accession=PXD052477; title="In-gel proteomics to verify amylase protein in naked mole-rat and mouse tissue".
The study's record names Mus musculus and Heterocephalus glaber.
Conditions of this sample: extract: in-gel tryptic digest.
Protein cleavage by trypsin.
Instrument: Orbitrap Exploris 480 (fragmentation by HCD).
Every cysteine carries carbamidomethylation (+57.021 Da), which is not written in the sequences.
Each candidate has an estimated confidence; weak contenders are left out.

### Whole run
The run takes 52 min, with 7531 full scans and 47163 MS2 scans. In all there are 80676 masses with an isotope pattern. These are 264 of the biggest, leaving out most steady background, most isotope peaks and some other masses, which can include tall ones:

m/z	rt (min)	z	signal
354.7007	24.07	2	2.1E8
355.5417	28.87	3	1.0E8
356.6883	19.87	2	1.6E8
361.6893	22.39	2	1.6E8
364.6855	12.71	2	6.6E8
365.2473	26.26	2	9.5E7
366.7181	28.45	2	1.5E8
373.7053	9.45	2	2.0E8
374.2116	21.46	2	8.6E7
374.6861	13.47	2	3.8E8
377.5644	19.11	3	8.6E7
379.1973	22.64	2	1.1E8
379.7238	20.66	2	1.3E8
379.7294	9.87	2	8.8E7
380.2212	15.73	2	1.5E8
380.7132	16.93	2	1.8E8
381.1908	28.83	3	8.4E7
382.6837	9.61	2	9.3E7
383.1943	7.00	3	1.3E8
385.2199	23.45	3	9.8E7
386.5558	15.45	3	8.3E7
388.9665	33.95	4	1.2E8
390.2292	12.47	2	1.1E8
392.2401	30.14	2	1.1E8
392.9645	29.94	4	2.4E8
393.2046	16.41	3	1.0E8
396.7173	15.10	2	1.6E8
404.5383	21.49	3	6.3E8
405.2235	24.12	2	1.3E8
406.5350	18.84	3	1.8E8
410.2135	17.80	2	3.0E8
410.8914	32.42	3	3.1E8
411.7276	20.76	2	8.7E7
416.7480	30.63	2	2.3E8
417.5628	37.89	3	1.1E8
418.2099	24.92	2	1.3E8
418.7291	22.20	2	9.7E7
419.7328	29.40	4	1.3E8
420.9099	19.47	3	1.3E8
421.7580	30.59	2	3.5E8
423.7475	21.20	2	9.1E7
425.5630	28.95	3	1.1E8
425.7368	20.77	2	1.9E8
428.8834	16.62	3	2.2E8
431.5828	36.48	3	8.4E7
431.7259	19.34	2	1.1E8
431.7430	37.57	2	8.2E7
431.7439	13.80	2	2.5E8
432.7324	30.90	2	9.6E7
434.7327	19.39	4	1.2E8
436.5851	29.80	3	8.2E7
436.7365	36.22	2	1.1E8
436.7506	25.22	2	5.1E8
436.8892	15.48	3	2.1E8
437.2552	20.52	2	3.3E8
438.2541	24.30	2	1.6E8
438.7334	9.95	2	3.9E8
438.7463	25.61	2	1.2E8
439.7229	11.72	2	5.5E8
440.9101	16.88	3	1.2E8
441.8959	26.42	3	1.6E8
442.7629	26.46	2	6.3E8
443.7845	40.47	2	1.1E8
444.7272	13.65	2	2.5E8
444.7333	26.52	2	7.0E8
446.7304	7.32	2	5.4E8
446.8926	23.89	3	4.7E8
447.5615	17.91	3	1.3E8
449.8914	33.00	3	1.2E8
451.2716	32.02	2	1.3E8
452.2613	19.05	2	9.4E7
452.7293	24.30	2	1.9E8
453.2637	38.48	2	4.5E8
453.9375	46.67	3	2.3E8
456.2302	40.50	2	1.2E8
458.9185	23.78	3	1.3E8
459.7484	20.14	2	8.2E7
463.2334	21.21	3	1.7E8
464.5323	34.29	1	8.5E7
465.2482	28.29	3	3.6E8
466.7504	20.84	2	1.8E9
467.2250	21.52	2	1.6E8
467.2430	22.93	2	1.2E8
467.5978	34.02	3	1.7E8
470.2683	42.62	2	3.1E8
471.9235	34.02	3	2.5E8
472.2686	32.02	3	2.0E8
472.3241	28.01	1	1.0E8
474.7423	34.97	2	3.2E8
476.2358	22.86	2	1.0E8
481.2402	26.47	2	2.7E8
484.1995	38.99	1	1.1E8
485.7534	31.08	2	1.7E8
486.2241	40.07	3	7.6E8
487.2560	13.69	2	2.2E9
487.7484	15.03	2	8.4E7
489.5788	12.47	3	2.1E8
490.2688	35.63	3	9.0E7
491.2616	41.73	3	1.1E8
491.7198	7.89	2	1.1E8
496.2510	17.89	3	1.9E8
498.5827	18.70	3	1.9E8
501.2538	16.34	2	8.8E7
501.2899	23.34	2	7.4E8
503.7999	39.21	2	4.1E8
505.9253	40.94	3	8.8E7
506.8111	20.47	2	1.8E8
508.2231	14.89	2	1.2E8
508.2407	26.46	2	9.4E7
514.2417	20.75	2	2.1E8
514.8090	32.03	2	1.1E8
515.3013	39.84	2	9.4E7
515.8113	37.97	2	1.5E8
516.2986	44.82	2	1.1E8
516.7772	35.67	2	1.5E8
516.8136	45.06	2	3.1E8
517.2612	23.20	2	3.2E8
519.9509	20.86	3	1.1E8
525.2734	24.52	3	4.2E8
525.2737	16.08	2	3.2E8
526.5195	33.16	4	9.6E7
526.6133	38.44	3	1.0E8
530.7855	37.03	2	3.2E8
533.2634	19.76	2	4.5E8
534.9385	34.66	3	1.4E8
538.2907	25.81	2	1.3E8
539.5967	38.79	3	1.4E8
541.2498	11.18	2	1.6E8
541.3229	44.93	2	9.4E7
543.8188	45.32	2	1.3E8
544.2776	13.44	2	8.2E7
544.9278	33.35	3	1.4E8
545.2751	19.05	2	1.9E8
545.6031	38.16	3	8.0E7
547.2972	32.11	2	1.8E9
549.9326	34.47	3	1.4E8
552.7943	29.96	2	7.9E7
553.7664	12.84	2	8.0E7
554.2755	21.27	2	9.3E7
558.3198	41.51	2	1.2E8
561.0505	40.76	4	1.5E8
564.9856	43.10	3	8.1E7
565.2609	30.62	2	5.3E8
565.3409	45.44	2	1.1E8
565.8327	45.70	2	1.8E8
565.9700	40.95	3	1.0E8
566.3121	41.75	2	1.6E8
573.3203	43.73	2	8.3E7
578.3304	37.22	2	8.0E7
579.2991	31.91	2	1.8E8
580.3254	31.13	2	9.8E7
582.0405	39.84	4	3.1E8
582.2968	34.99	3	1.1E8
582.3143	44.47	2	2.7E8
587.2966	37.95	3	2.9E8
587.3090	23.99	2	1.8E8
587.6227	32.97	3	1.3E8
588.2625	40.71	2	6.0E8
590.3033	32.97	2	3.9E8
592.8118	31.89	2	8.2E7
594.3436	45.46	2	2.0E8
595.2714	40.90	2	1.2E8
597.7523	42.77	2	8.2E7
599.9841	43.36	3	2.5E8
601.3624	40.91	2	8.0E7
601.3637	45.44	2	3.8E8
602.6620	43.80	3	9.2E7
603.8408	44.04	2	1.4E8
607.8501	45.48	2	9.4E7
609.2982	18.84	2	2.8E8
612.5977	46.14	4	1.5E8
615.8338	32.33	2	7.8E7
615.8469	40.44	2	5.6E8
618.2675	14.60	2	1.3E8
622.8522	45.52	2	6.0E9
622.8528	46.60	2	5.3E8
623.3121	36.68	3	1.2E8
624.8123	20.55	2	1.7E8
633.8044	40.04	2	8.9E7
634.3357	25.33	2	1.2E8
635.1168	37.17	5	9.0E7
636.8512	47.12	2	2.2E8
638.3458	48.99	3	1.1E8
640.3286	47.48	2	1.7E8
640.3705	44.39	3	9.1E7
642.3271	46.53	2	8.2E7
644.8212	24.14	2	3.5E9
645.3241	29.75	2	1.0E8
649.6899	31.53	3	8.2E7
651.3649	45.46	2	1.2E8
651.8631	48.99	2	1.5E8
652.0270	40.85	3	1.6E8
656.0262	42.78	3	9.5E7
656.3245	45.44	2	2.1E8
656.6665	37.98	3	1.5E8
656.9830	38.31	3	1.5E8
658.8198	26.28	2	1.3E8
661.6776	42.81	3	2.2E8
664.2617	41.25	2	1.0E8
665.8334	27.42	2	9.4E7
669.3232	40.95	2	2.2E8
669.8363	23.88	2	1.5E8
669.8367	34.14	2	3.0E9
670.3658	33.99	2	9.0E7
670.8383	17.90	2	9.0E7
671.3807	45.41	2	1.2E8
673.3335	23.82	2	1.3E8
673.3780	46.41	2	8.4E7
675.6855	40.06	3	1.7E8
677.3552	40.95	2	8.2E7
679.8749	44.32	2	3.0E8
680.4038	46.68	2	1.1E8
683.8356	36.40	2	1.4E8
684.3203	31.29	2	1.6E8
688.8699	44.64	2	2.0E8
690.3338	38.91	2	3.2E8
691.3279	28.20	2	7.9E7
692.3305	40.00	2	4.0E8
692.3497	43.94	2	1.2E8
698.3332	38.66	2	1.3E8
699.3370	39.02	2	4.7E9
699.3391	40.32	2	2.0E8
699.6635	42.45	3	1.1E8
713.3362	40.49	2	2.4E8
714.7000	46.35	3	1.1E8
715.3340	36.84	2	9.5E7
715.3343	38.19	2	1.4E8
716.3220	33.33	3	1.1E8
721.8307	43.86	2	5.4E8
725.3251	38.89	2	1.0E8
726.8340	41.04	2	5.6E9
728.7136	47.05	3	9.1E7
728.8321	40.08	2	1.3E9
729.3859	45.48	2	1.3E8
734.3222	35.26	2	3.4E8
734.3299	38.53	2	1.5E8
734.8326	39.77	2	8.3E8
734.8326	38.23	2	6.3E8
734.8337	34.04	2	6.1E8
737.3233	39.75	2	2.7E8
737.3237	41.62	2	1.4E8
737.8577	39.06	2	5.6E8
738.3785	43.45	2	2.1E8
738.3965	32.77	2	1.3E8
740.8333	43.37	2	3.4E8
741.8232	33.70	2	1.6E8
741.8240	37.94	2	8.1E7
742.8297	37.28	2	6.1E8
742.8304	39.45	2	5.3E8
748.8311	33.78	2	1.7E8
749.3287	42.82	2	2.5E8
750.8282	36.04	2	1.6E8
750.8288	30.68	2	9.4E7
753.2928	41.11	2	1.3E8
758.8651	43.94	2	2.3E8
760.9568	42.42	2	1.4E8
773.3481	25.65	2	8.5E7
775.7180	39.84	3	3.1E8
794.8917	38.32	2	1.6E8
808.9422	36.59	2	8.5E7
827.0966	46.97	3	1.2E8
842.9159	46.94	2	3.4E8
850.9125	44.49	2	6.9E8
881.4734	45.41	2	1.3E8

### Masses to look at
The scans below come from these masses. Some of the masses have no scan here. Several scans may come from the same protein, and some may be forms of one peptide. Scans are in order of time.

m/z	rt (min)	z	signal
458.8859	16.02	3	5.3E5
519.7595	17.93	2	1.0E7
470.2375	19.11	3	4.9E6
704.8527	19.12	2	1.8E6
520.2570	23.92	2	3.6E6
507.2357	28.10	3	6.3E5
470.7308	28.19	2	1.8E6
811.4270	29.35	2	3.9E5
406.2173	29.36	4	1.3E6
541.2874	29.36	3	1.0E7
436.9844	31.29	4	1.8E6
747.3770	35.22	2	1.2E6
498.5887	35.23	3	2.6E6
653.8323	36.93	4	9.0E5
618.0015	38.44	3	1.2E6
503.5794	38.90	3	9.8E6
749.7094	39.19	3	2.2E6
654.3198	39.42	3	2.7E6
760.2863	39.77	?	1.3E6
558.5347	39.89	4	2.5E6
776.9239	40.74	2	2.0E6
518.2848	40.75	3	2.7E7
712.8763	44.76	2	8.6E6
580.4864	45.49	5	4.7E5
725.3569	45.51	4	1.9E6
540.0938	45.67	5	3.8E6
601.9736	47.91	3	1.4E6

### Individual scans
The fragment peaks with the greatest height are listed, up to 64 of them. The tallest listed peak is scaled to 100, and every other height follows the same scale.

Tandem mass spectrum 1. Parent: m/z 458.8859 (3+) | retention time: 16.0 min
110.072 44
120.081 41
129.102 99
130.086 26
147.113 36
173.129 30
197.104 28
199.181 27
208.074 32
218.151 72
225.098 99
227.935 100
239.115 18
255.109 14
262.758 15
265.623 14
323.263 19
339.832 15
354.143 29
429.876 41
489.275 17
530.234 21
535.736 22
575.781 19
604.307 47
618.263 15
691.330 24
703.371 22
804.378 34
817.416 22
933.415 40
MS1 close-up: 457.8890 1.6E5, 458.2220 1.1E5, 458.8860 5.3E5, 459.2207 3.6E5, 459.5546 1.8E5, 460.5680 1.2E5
Peptide call: SHEGFNVDRDAK
ID confidence: high
Protein: Annexin (ANXA13, A0A0P6K1H0, Heterocephalus glaber)
Ions assigned: 225.098 b2, 129.102 y1-18, 218.151 y2, 604.307 y5, 110.072 imm(H), 429.876 y11^3, 120.081 imm(F), 147.113 y1, 354.143 b3, 197.104 a2, 130.086 y1-17, 817.416 y7, 703.371 y6, 575.781 y10^2, 489.275 y4

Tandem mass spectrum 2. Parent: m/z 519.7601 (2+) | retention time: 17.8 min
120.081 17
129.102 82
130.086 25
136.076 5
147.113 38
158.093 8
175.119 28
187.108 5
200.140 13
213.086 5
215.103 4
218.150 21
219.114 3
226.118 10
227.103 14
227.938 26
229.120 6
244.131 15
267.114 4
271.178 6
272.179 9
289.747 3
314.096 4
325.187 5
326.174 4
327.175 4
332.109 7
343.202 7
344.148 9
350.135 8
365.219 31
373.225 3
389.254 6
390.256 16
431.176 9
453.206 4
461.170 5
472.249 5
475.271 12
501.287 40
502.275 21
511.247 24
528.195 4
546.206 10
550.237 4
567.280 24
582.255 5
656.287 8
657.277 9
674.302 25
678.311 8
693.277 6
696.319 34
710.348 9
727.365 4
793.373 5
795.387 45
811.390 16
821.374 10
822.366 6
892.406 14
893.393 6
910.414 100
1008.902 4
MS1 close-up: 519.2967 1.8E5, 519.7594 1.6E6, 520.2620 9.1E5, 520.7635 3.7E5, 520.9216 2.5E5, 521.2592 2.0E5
Peptide call: KDVESDFAK
ID confidence: high
Protein: Protein disulfide-isomerase (P4HB, G5BJ77, Heterocephalus glaber)
Ions assigned: 910.414 y8, 129.102 y1-18, 795.387 y7, 147.113 y1, 696.319 y6, 365.219 y3, 130.086 y1-17, 674.302 b6, 511.247 precursor-17^2, 567.280 y5, 218.150 y2, 120.081 imm(F), 244.131 b2, 227.103 b2-17, 892.406 b8, 200.140 y2-18, 821.374 b7, 226.118 b2-18, 431.176 internal-DVES, 657.277 b6-17, 344.148 internal-DVE, 678.311 y6-18, 656.287 b6-18, 350.135 internal-SDF, 343.202 b3, 332.109 internal-ESD, 893.393 y8-17, 229.120 internal-VE, 325.187 b3-18, 187.108 internal-DV-28, 793.373 a7, 472.249 b4, 215.103 internal-DV, 326.174 b3-17, 219.114 internal-FA

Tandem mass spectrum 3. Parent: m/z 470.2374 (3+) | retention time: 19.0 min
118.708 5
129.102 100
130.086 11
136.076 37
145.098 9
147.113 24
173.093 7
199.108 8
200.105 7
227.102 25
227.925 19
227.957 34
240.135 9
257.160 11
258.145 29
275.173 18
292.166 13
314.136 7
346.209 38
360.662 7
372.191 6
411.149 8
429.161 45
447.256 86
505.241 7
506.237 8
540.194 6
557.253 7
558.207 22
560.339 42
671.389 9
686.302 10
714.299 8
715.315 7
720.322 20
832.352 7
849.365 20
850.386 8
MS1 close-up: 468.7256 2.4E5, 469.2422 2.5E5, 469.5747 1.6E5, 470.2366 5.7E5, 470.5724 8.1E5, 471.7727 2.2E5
Peptide call: YKPESDELTAQK
ID confidence: high
Protein: Protein disulfide-isomerase (P4HB, G5BJ77, Heterocephalus glaber)
Ions assigned: 129.102 y1-18, 447.256 y4, 429.161 internal-PESD, 560.339 y5, 346.209 y3, 136.076 imm(Y), 258.145 y2-17, 227.102 internal-PE, 147.113 y1, 558.207 internal-PESDE, 849.365 b7, 720.322 b6, 275.173 y2, 292.166 b2, 257.160 y2-18, 130.086 y1-17, 145.098 internal-TA-28, 199.108 internal-PE-28, 200.105 internal-AQ, 314.136 internal-PES, 173.093 internal-TA, 360.662 b6^2, 372.191 b3-17

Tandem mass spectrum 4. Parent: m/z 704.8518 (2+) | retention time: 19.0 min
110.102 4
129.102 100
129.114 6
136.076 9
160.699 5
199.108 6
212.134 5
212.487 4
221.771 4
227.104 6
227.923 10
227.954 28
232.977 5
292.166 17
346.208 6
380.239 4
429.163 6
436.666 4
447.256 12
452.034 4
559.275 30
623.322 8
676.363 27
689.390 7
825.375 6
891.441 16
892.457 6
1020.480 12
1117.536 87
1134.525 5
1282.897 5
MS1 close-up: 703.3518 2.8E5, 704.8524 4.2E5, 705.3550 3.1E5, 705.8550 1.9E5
The same neutral mass as scan 3, in a different charge state and at about the same time. The peaks in common include that scan's b2, y3 and y4.
Peptide call: YKPESDELTAQK
ID confidence: high
Protein: Protein disulfide-isomerase (P4HB, G5BJ77, Heterocephalus glaber)
Ions assigned: 129.102 y1-18, 1117.536 y10, 559.275 y10^2, 292.166 b2, 891.441 y8, 1020.480 y9, 447.256 y4, 136.076 imm(Y), 623.322 y11^2, 689.390 y6, 227.104 internal-PE, 346.208 y3, 199.108 internal-PE-28, 429.163 internal-PESD, 1134.525 b10

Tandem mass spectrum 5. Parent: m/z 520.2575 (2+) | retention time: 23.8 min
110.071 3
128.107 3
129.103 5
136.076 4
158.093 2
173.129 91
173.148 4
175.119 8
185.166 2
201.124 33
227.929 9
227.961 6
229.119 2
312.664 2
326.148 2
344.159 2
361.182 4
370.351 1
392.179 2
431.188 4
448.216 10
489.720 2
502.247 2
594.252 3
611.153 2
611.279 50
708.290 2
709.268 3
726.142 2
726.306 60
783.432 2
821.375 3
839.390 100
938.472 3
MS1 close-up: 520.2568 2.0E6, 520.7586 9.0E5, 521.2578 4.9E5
Peptide call: TVIDYSGER
ID confidence: high
Protein: Protein disulfide-isomerase (P4HB, G5BJ77, Heterocephalus glaber)
Ions assigned: 839.390 y7, 173.129 a2, 726.306 y6, 611.279 y5, 201.124 b2, 448.216 y4, 175.119 y1, 136.076 imm(Y), 361.182 y3, 431.188 y4-17, 594.252 y5-17, 821.375 y7-18, 344.159 y3-17, 229.119 internal-ID, 708.290 y6-18, 158.093 y1-17

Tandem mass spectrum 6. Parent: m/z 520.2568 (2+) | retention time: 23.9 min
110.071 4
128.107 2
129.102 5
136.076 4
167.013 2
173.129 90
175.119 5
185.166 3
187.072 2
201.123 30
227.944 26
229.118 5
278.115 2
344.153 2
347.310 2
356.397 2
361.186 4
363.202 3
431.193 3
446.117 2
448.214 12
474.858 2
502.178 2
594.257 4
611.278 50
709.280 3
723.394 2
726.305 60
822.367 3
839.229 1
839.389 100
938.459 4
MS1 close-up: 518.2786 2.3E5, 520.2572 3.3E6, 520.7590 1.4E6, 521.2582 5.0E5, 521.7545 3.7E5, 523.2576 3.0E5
The same precursor as scan 5 and at about the same time. Shared peaks include that scan's b2, y1, y3, y4, y5, y6 and y7.
Peptide call: TVIDYSGER
ID confidence: high
Protein: Protein disulfide-isomerase (P4HB, G5BJ77, Heterocephalus glaber)
Ions assigned: 839.389 y7, 173.129 a2, 726.305 y6, 611.278 y5, 201.123 b2, 448.214 y4, 175.119 y1, 229.118 internal-ID, 136.076 imm(Y), 361.186 y3, 938.459 y8, 594.257 y5-17, 431.193 y4-17, 822.367 y7-17, 709.280 y6-17, 344.153 y3-17, 187.072 internal-GE

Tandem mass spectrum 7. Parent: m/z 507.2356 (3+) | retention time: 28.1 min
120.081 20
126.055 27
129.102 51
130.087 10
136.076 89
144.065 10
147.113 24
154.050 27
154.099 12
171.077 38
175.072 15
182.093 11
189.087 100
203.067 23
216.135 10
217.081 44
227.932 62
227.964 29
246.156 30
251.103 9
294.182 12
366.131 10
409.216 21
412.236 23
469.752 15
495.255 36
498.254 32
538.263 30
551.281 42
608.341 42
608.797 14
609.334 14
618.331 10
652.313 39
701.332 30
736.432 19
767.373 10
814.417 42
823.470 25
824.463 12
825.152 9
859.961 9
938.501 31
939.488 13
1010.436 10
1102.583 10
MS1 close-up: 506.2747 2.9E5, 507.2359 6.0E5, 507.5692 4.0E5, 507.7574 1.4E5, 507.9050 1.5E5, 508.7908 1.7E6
Peptide call: SESDYDSKLSNFK
ID confidence: high
Protein: Protein disulfide-isomerase (P4HB, G5BJ77, Heterocephalus glaber)
Ions assigned: 189.087 a2, 136.076 imm(Y), 129.102 y1-18, 217.081 b2, 551.281 y9^2, 608.341 y5, 652.313 y11^2, 495.255 y4, 938.501 y8, 823.470 y7, 147.113 y1, 412.236 y7^2, 203.067 internal-SD, 120.081 imm(F), 736.432 y6, 469.752 y8^2, 175.072 internal-SD-28, 608.797 y10^2, 294.182 y2, 216.135 internal-SK, 366.131 internal-SDY, 130.087 y1-17

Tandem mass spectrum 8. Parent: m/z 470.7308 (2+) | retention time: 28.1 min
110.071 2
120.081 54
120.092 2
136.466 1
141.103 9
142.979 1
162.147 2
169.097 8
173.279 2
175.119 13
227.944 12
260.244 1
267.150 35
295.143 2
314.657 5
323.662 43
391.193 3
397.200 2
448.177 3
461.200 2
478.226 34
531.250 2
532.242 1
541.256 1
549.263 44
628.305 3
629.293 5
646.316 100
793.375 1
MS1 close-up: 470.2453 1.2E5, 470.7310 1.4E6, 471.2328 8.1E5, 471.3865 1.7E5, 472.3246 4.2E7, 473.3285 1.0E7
Peptide call: FFPASTDR
ID confidence: high
Protein: Protein disulfide-isomerase (P4HB, G5BJ77, Heterocephalus glaber)
Ions assigned: 646.316 y6, 120.081 imm(F), 549.263 y5, 323.662 y6^2, 267.150 a2, 478.226 y4, 175.119 y1, 141.103 internal-PA-28, 169.097 internal-PA, 629.293 y6-17, 314.657 y6-18^2, 628.305 y6-18, 391.193 y3, 295.143 b2, 531.250 y5-18, 461.200 y4-17, 397.200 y7^2, 532.242 y5-17

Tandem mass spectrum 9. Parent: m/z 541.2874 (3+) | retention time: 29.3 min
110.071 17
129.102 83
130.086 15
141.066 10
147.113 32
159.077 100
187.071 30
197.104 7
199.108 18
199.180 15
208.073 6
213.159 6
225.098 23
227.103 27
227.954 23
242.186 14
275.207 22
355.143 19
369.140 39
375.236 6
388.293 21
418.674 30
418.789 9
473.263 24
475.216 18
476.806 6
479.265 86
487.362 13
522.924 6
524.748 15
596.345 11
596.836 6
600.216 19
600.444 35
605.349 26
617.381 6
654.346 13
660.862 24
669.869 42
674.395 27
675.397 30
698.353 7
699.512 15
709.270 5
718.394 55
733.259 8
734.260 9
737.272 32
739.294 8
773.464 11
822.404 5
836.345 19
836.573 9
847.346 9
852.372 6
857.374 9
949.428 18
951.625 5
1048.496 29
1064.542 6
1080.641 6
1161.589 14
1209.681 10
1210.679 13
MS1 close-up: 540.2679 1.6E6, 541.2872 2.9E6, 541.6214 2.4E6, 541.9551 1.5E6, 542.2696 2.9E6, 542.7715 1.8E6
Peptide call: DAPEEEDHVLVLKK
ID confidence: high
Protein: Protein disulfide-isomerase (P4HB, G5BJ77, Heterocephalus glaber)
Ions assigned: 159.077 a2, 479.265 y12^3, 129.102 y1-18, 718.394 y12^2, 669.869 y11^2, 600.444 y5, 737.272 internal-PEEEDH, 147.113 y1, 187.071 b2, 605.349 y10^2, 660.862 y11-18^2, 275.207 y2, 388.293 y3, 600.216 internal-PEEED, 110.071 imm(H), 130.086 y1-17, 699.512 y6, 487.362 y4, 1210.679 y10+i, 596.345 y10-18^2, 1209.681 y10, 836.573 y7, 418.789 y7^2, 596.836 y10-17^2, 1080.641 y9

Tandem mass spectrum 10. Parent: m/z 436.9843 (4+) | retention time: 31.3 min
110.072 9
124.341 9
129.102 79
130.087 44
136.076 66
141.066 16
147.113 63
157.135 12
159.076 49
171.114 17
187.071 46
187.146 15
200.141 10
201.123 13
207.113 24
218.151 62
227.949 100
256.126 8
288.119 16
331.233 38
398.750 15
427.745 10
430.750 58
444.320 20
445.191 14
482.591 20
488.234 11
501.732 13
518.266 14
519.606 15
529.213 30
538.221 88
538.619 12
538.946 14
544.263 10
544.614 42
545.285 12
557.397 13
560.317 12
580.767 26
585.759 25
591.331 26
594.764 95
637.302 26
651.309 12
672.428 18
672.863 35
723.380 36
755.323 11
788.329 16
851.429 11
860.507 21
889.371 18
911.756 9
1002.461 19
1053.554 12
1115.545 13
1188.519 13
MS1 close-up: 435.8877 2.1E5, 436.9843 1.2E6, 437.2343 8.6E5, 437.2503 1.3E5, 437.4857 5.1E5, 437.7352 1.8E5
Peptide call: LGETYKDHEDIIIAK
ID confidence: high
Protein: Protein disulfide-isomerase (P4HB, G5BJ77, Heterocephalus glaber)
Ions assigned: 594.764 b10^2, 129.102 y1-18, 136.076 imm(Y), 147.113 y1, 218.151 y2, 159.076 internal-GE-28, 187.071 internal-GE, 130.087 y1-17, 544.614 y14^3, 331.233 y3, 723.380 y12^2, 672.863 y11^2, 591.331 y10^2, 585.759 b10-18^2, 482.591 y12^3, 444.320 y4, 672.428 y6, 171.114 b2, 288.119 internal-GET, 1188.519 b10, 557.397 y5, 201.123 y2-17, 651.309 b11^2, 1053.554 y9, 200.141 y2-18, 110.072 imm(H)

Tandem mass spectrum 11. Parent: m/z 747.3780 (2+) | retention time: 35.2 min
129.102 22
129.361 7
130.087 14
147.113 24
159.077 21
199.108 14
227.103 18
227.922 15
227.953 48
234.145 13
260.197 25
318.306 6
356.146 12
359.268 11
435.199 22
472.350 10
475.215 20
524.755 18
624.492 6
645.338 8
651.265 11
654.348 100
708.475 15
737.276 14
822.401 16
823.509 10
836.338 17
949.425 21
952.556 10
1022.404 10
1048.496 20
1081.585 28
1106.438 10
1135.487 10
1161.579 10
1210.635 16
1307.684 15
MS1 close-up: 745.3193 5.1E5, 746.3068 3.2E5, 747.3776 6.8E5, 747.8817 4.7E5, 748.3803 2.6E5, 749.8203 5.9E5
Against scan 9, the neutral mass is about 128.10 Da lighter. Recurring here: scan 9's y1. Moved by the same mass: that scan's y3 to 260.197 (y2 here), y4 to 359.268 (y3 here), y5 to 472.350 (y4 here), y7 to 708.475 (y6 here), y9 to 952.556 (y8 here).
Peptide call: DAPEEEDHVLVLK
ID confidence: high
Protein: Protein disulfide-isomerase (P4HB, G5BJ77, Heterocephalus glaber)
Ions assigned: 654.348 y11^2, 1081.585 y9, 260.197 y2, 147.113 y1, 129.102 y1-18, 159.077 a2, 227.103 internal-PE, 1210.635 y10, 1307.684 y11, 708.475 y6, 199.108 internal-PE-28, 737.276 internal-PEEEDH, 130.087 y1-17, 356.146 internal-PEE, 359.268 y3, 1022.404 b9, 472.350 y4, 952.556 y8, 1135.487 b10, 823.509 y7, 645.338 y11-18^2

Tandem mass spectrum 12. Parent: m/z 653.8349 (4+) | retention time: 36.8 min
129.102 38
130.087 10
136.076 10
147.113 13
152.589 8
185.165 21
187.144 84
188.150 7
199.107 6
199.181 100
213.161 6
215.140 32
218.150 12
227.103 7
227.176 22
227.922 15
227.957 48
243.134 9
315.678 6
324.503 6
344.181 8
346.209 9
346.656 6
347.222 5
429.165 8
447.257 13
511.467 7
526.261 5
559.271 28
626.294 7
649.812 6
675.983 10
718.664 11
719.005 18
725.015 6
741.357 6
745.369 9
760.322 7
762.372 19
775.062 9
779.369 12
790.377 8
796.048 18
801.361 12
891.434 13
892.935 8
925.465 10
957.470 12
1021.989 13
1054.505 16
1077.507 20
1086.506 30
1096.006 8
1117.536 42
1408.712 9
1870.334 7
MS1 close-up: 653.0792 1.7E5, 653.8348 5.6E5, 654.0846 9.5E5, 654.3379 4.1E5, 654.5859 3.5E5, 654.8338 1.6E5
Relative to scan 3, this peptide measures about 1203.62 Da heavier. The peaks in common include scan 3's y1, y3 and y4.
Peptide call: LITLEEEM[Oxidation]TKYKPESDELTAQK
ID confidence: high
Protein: Protein disulfide-isomerase (P4HB, G5BJ77, Heterocephalus glaber)
Ions assigned: 199.181 a2, 187.144 internal-IT-28, 1117.536 y10, 129.102 y1-18, 215.140 internal-IT, 1086.506 y18^2, 559.271 y10^2, 227.176 b2, 1077.507 y18-18^2, 762.372 y19^3, 796.048 y20^3, 1054.505 y18-64^2, 891.434 y8, 447.257 y4, 147.113 y1, 1021.989 y17^2, 957.470 y16^2, 136.076 imm(Y), 925.465 y16-64^2, 130.087 y1-17, 243.134 internal-LE, 1408.712 y12, 346.209 y3, 344.181 internal-TLE, 892.935 y15^2, 429.165 internal-PESD, 188.150 internal-IT-28+i, 227.103 internal-PE, 199.107 internal-PE-28

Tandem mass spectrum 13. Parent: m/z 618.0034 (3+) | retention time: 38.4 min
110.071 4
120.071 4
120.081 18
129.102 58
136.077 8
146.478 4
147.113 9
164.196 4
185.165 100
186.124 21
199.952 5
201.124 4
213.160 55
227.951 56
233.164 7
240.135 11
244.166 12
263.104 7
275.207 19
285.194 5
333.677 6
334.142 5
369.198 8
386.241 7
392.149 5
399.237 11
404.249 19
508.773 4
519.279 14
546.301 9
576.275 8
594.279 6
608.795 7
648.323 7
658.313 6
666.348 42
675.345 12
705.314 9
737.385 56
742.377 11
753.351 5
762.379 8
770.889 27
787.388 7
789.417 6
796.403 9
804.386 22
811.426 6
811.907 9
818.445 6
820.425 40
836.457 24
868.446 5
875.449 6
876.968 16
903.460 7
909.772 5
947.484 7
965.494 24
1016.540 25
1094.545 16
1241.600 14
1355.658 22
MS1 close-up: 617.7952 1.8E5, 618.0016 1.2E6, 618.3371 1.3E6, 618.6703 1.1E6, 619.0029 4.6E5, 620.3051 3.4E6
Peptide call: VLVGKNFEEVAFDEKK
ID confidence: high
Protein: Protein disulfide-isomerase (P4HB, G5BJ77, Heterocephalus glaber)
Ions assigned: 185.165 a2, 129.102 y1-18, 737.385 y6, 213.160 b2, 666.348 y5, 820.425 y14^2, 770.889 y13^2, 1016.540 b9, 836.457 y7, 965.494 y8, 1355.658 y11, 186.124 internal-GK, 404.249 y3, 275.207 y2, 120.081 imm(F), 876.968 y15^2, 1094.545 y9, 519.279 y4, 1241.600 y10, 399.237 internal-VGKN, 742.377 y12^2, 811.907 y14-17^2, 147.113 y1, 762.379 y13-17^2, 369.198 y6^2, 386.241 y3-18, 263.104 internal-FD, 947.484 y8-18, 648.323 y5-18, 811.426 y14-18^2, 818.445 y7-18, 333.677 y5^2, 868.446 y15-17^2, 285.194 internal-VGK, 334.142 internal-AFD, 392.149 internal-FDE, 508.773 b9^2

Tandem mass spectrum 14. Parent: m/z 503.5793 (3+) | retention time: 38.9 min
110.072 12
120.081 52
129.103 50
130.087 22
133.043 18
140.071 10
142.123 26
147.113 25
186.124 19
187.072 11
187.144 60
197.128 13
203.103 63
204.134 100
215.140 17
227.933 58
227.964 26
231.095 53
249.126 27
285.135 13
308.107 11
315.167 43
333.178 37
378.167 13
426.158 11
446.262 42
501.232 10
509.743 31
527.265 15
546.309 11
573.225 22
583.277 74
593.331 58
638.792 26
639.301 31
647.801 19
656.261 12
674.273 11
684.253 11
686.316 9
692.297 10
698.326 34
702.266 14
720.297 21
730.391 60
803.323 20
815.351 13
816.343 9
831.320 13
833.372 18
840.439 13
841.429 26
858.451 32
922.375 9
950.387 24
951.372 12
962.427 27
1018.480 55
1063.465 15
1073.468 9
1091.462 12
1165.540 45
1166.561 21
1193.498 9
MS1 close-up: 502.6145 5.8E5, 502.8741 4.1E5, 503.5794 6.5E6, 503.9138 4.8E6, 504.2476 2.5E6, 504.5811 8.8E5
Peptide call: ITEFCQHFLEGK
ID confidence: high
Protein: Protein disulfide-isomerase (P4HB, G5BJ77, Heterocephalus glaber)
Ions assigned: 204.134 y2, 583.277 y9^2, 730.391 y6, 187.144 a2, 593.331 y5, 1018.480 y8, 120.081 imm(F), 129.103 y1-18, 1165.540 y9, 315.167 y3-18, 446.262 y4, 333.178 y3, 698.326 y11^2, 858.451 y7, 509.743 y8^2, 841.429 y7-17, 638.792 y10-18^2, 147.113 y1, 130.087 y1-17, 573.225 internal-FCQH, 186.124 y2-18, 647.801 y10^2, 133.043 imm(C(cam)), 215.140 b2, 527.265 internal-HFLE, 1063.465 b8, 378.167 internal-TEF, 840.439 y7-18, 285.135 internal-HF, 197.128 b2-18, 110.072 imm(H), 426.158 internal-CQH, 187.072 internal-EG, 308.107 internal-FC, 501.232 y8-17^2

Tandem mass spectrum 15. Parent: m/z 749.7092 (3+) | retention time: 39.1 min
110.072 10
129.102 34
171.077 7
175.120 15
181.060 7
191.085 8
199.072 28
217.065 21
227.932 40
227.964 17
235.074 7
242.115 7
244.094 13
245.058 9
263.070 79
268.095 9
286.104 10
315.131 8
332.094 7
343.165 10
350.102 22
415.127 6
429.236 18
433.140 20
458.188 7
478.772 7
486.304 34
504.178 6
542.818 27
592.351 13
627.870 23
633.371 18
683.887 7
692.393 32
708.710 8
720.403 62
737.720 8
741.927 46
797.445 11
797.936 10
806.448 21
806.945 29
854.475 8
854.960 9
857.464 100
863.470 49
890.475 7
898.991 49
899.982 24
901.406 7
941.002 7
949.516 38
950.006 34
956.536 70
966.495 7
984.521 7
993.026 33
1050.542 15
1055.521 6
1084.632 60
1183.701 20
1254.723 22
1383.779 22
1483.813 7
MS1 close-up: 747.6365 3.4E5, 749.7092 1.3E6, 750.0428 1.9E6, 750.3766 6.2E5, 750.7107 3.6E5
Peptide call: M[Oxidation]DSTANEVEAVKVHSFPTLR
ID confidence: high
Protein: Protein disulfide-isomerase (P4HB, G5BJ77, Heterocephalus glaber)
Ions assigned: 857.464 y7, 263.070 b2, 956.536 y8, 720.403 y6, 1084.632 y9, 898.991 y16^2, 863.470 y15^2, 741.927 y13^2, 949.516 y17^2, 486.304 y4, 993.026 y18^2, 692.393 y12^2, 806.945 y14^2+i, 199.072 b2-64, 542.818 y9^2, 627.870 y11^2, 1383.779 y12, 350.102 b3, 1254.723 y11, 806.448 y14^2, 1183.701 y10, 433.140 b4-18, 633.371 y5, 429.236 y7^2, 175.120 y1, 1050.542 y19^2, 244.094 internal-NE, 592.351 y10^2, 797.445 y14-18^2, 110.072 imm(H), 797.936 y14-17^2, 286.104 b3-64, 854.960 y15-17^2, 245.058 b2-18, 315.131 internal-ANE, 854.475 y15-18^2, 941.002 y17-17^2, 478.772 y8^2, 890.475 y16-17^2, 984.521 y18-17^2, 683.887 y12-17^2, 458.188 b5-64, 235.074 a2, 332.094 b3-18, 504.178 b5-18

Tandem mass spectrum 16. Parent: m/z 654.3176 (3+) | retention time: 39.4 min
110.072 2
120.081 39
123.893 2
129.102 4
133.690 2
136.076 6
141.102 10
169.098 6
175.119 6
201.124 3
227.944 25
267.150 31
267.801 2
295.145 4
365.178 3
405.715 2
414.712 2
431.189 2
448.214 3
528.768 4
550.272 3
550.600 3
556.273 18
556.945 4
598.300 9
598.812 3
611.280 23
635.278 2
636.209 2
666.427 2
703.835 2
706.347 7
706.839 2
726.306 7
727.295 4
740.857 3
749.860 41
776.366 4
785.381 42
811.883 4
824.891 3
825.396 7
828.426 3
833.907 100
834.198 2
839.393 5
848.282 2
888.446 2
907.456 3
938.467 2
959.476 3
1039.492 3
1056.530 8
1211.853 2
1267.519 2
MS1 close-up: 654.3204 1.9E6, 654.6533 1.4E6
Relative to scan 5, the neutral mass is about 921.43 Da heavier. Recurring here: scan 5's y1, y4, y5, y6 and y7.
Peptide call: FFPASTDRTVIDYSGER
ID confidence: high
Protein: Protein disulfide-isomerase (P4HB, G5BJ77, Heterocephalus glaber)
Ions assigned: 833.907 y15^2, 785.381 y14^2, 749.860 y13^2, 120.081 imm(F), 267.150 a2, 611.280 y5, 556.273 y15^3, 141.102 internal-PA-28, 598.300 y10^2, 825.396 y15-17^2, 706.347 y12^2, 726.306 y6, 136.076 imm(Y), 169.098 internal-PA, 175.119 y1, 839.393 y7, 295.145 b2, 776.366 y14-18^2, 448.214 y4, 824.891 y15-18^2, 1039.492 y9, 201.124 internal-TV, 550.272 b5, 740.857 y13-18^2, 938.467 y8, 431.189 y4-17

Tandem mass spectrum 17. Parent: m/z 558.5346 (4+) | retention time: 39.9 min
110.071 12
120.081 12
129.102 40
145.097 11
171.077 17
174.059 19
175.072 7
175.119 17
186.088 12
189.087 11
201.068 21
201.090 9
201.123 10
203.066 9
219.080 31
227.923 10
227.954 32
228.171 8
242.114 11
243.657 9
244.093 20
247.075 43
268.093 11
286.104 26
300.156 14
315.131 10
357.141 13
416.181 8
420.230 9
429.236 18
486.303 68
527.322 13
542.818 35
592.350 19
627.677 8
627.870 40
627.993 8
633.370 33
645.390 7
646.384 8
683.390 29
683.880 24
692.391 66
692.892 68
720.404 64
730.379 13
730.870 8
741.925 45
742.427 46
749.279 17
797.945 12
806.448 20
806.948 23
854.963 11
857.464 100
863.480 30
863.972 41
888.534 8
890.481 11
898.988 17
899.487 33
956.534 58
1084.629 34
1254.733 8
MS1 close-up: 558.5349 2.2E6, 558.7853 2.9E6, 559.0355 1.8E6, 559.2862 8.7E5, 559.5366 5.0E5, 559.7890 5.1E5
Relative to scan 15, this peptide measures about 16.00 Da lighter. Shared peaks include that scan's y9^2, y10^2, y11, y11^2, y12^2, y13^2, y14^2 and y16^2. Shifted by that mass: that scan's b2 to 247.075.
Peptide call: MDSTANEVEAVKVHSFPTLR
ID confidence: high
Protein: Protein disulfide-isomerase (P4HB, G5BJ77, Heterocephalus glaber)
Ions assigned: 857.464 y7, 692.892 y12^2+i, 486.303 y4, 692.391 y12^2, 720.404 y6, 956.534 y8, 742.427 y13^2+i, 741.925 y13^2, 247.075 b2, 627.870 y11^2, 542.818 y9^2, 1084.629 y9, 633.370 y5, 899.487 y16^2+i, 219.080 a2, 683.390 y12-18^2, 683.880 y12-17^2, 806.948 y14^2+i, 244.093 internal-NE, 806.448 y14^2, 592.350 y10^2, 429.236 y7^2, 171.077 internal-ST-18, 898.988 y16^2, 175.119 y1, 749.279 b7, 300.156 internal-VEA, 186.088 internal-AN, 120.081 imm(F), 110.071 imm(H), 189.087 internal-ST, 854.963 y15-17^2, 890.481 y16-17^2, 315.131 internal-ANE, 243.657 y4^2, 420.230 y7-18^2, 203.066 internal-DS, 228.171 internal-VK, 1254.733 y11, 416.181 internal-TANE, 175.072 internal-DS-28

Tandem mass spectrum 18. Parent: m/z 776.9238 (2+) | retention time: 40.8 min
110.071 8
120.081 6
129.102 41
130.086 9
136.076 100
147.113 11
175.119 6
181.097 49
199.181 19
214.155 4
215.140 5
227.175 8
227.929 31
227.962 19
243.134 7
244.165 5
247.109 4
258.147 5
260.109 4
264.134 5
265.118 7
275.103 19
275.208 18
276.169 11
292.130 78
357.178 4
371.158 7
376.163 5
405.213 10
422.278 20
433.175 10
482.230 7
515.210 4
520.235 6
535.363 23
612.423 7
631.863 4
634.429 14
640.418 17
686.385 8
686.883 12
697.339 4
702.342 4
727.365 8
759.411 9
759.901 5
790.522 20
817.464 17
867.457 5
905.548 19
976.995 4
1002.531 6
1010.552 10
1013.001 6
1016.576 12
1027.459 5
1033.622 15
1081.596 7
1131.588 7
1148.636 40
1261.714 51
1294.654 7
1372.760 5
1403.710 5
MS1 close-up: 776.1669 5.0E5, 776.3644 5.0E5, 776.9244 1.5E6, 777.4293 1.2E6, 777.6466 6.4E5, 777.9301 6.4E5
Peptide call: YQLDQDGVVLFKK
ID confidence: high
Protein: Protein disulfide-isomerase (P4HB, G5BJ77, Heterocephalus glaber)
Ions assigned: 136.076 imm(Y), 292.130 b2, 1261.714 y11, 129.102 y1-18, 1148.636 y10, 535.363 y4, 790.522 y7, 422.278 y3, 275.103 b2-17, 905.548 y8, 275.208 y2, 634.429 y5, 1016.576 y9-17, 686.883 y12-17^2, 147.113 y1, 276.169 internal-FK, 405.213 b3, 130.086 y1-17, 686.385 y12-18^2, 520.235 b4, 120.081 imm(F), 264.134 a2, 1372.760 y12-17, 357.178 internal-QLD

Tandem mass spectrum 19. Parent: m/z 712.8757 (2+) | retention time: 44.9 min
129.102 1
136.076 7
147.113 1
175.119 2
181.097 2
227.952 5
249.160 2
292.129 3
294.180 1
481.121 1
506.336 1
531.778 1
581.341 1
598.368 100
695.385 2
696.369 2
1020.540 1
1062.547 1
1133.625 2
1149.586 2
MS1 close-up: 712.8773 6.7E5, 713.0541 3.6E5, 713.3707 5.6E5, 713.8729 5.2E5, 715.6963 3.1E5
Against scan 18, the neutral mass is about 128.10 Da lighter. Shared peaks include scan 18's b2 and y1. Moved by the same mass: that scan's y3 to 294.180 (y2 here), y5 to 506.336 (y4 here), y10 to 1020.540 (y9 here), y11 to 1133.625 (y10 here).
Peptide call: YQLDQDGVVLFK
ID confidence: fairly high
Protein: Protein disulfide-isomerase (P4HB, G5BJ77, Heterocephalus glaber)
Ions assigned: 136.076 imm(Y), 292.129 b2, 1133.625 y10, 129.102 y1-18, 1020.540 y9, 506.336 y4, 147.113 y1, 294.180 y2

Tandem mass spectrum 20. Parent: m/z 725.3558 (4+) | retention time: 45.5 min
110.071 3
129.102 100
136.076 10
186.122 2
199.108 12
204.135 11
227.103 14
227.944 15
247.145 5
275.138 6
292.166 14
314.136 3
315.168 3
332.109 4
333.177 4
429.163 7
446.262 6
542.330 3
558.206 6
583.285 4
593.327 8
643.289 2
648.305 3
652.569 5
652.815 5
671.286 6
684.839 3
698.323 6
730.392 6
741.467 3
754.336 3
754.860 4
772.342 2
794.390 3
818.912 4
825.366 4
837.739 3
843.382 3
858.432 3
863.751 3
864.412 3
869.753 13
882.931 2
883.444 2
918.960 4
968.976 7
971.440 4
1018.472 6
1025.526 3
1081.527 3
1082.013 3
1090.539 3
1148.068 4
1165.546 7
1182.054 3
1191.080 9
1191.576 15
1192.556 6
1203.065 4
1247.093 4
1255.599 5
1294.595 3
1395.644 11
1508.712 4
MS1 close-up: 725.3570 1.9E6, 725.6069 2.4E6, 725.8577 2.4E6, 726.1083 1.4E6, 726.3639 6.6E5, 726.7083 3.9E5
Against scan 14, the neutral mass is about 1389.68 Da heavier. The peaks in common include scan 14's y4, y5, y6, y7, y8, y9, y9^2 and y11^2.
Peptide call: YKPESDELTAQKITEFCQHFLEGK
ID confidence: high
Protein: Protein disulfide-isomerase (P4HB, G5BJ77, Heterocephalus glaber)
Ions assigned: 129.102 y1-18, 1191.576 y20^2+i, 292.166 b2, 227.103 internal-PE, 869.753 y22^3, 199.108 internal-PE-28, 204.135 y2, 1395.644 y11, 136.076 imm(Y), 1191.080 y20^2, 593.327 y5, 968.976 y16^2, 429.163 internal-PESD, 1165.546 y9, 446.262 y4, 730.392 y6, 275.138 b2-17, 671.286 internal-PESDEL, 1018.472 y8, 558.206 internal-PESDE, 698.323 y11^2, 652.815 y22^4+i, 1255.599 y21^2, 652.569 y22^4, 754.860 y12^2, 583.285 y9^2, 333.177 y3, 1247.093 y21-17^2, 1508.712 y12, 818.912 y13^2, 332.109 internal-ESD, 1025.526 y17^2, 1294.595 y10, 1081.527 y18-17^2, 794.390 y20^3, 314.136 internal-PES, 315.168 y3-18, 858.432 y7, 110.071 imm(H), 1182.054 y20-18^2, 186.122 y2-18, 882.931 y14^2

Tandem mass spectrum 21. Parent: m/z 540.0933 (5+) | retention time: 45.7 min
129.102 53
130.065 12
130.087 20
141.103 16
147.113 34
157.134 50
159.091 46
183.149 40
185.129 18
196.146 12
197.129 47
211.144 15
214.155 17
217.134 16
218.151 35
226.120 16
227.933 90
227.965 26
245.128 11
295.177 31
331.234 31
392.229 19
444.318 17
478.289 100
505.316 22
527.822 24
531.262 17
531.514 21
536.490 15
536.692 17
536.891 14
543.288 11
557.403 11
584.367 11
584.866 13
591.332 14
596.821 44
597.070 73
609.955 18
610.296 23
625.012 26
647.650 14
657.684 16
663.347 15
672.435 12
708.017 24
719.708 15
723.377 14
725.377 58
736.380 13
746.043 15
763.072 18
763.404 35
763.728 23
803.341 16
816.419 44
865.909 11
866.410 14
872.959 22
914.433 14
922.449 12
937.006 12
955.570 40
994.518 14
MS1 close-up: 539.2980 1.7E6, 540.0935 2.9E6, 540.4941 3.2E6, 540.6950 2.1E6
Against scan 10, this peptide measures about 951.52 Da heavier. The peaks in common include that scan's y1, y2, y3, y4, y5, y6, y10^2 and y12^2.
Peptide call: QLAPIWDKLGETYKDHEDIIIAK
ID confidence: high
Protein: Protein disulfide-isomerase (P4HB, G5BJ77, Heterocephalus glaber)
Ions assigned: 725.377 y18^3, 129.102 y1-18, 159.091 imm(W), 816.419 y14^2, 763.404 y19^3+i, 218.151 y2, 147.113 y1, 295.177 b3-18, 331.234 y3, 625.012 y16^3, 872.959 y15^2, 505.316 b5-18, 130.087 y1-17, 392.229 b4-18, 763.072 y19^3, 444.318 y4, 214.155 a2, 536.692 precursor-17^5, 663.347 y17^3, 536.490 precursor-18^5, 591.332 y10^2, 536.891 precursor-17^5+i, 994.518 y17^2, 723.377 y12^2, 937.006 y16^2, 672.435 y6, 557.403 y5

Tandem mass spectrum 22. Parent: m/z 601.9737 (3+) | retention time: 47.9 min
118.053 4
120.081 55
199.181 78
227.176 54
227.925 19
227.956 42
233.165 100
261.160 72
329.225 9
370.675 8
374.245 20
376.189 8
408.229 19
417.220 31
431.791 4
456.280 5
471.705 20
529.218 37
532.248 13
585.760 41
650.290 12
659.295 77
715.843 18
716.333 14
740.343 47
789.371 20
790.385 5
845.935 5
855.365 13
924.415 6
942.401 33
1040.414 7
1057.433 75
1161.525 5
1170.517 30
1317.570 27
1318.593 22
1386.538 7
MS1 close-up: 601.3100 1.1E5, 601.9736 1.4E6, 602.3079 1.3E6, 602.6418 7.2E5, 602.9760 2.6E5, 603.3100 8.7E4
Peptide call: ILFIFIDSDHADNQR
ID confidence: high
Protein: Protein disulfide-isomerase (P4HB, G5BJ77, Heterocephalus glaber)
Ions assigned: 233.165 internal-LF-28, 199.181 a2, 659.295 y11^2, 1057.433 y9, 261.160 internal-LF, 120.081 imm(F), 227.176 b2, 740.343 y6, 585.760 y10^2, 529.218 y9^2, 942.401 y8, 417.220 y3, 1170.517 y10, 1317.570 y11, 789.371 y13^2, 374.245 b3, 471.705 y8^2, 408.229 internal-FIF, 715.843 y12^2, 532.248 y4, 855.365 y7, 650.290 y11-18^2, 370.675 y6^2, 376.189 internal-FID, 1040.414 y9-17

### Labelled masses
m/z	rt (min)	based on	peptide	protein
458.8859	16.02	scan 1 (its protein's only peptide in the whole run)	SHEGFNVDRDAK	ANXA13 (rests on one peptide)
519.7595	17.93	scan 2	KDVESDFAK	P4HB
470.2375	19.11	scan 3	YKPESDELTAQK	P4HB
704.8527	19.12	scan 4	YKPESDELTAQK	P4HB
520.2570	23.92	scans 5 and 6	TVIDYSGER	P4HB
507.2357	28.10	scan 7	SESDYDSKLSNFK	P4HB
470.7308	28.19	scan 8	FFPASTDR	P4HB
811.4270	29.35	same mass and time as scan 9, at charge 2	DAPEEEDHVLVLKK	P4HB
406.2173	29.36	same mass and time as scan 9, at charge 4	DAPEEEDHVLVLKK	P4HB
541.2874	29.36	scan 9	DAPEEEDHVLVLKK	P4HB
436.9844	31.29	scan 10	LGETYKDHEDIIIAK	P4HB
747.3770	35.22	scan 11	DAPEEEDHVLVLK	P4HB
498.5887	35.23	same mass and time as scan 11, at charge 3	DAPEEEDHVLVLK	P4HB
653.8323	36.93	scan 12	LITLEEEM[Oxidation]TKYKPESDELTAQK	P4HB
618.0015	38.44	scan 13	VLVGKNFEEVAFDEKK	P4HB
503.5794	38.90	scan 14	ITEFCQHFLEGK	P4HB
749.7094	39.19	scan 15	M[Oxidation]DSTANEVEAVKVHSFPTLR	P4HB
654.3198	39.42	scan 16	FFPASTDRTVIDYSGER	P4HB
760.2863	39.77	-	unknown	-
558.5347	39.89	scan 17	MDSTANEVEAVKVHSFPTLR	P4HB
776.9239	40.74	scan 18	YQLDQDGVVLFKK	P4HB
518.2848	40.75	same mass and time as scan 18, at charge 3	YQLDQDGVVLFKK	P4HB
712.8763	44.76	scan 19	YQLDQDGVVLFK	P4HB
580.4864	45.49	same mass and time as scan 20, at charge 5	YKPESDELTAQKITEFCQHFLEGK	P4HB
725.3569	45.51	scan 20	YKPESDELTAQKITEFCQHFLEGK	P4HB
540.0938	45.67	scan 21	QLAPIWDKLGETYKDHEDIIIAK	P4HB
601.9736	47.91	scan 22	ILFIFIDSDHADNQR	P4HB

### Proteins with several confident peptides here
- Scans 2, 3, 4, 5, 6, 7, 8, 9, 10, 11, 12, 13, 14, 15, 16, 17, 18, 19, 20, 21 and 22: 18 peptides of Protein disulfide-isomerase (P4HB, G5BJ77, Heterocephalus glaber). These scans cover residues 20-33, 164-172, 198-210, 266-278, 288-302, 319-352, 373-388 and 404-463 of its 509 residues.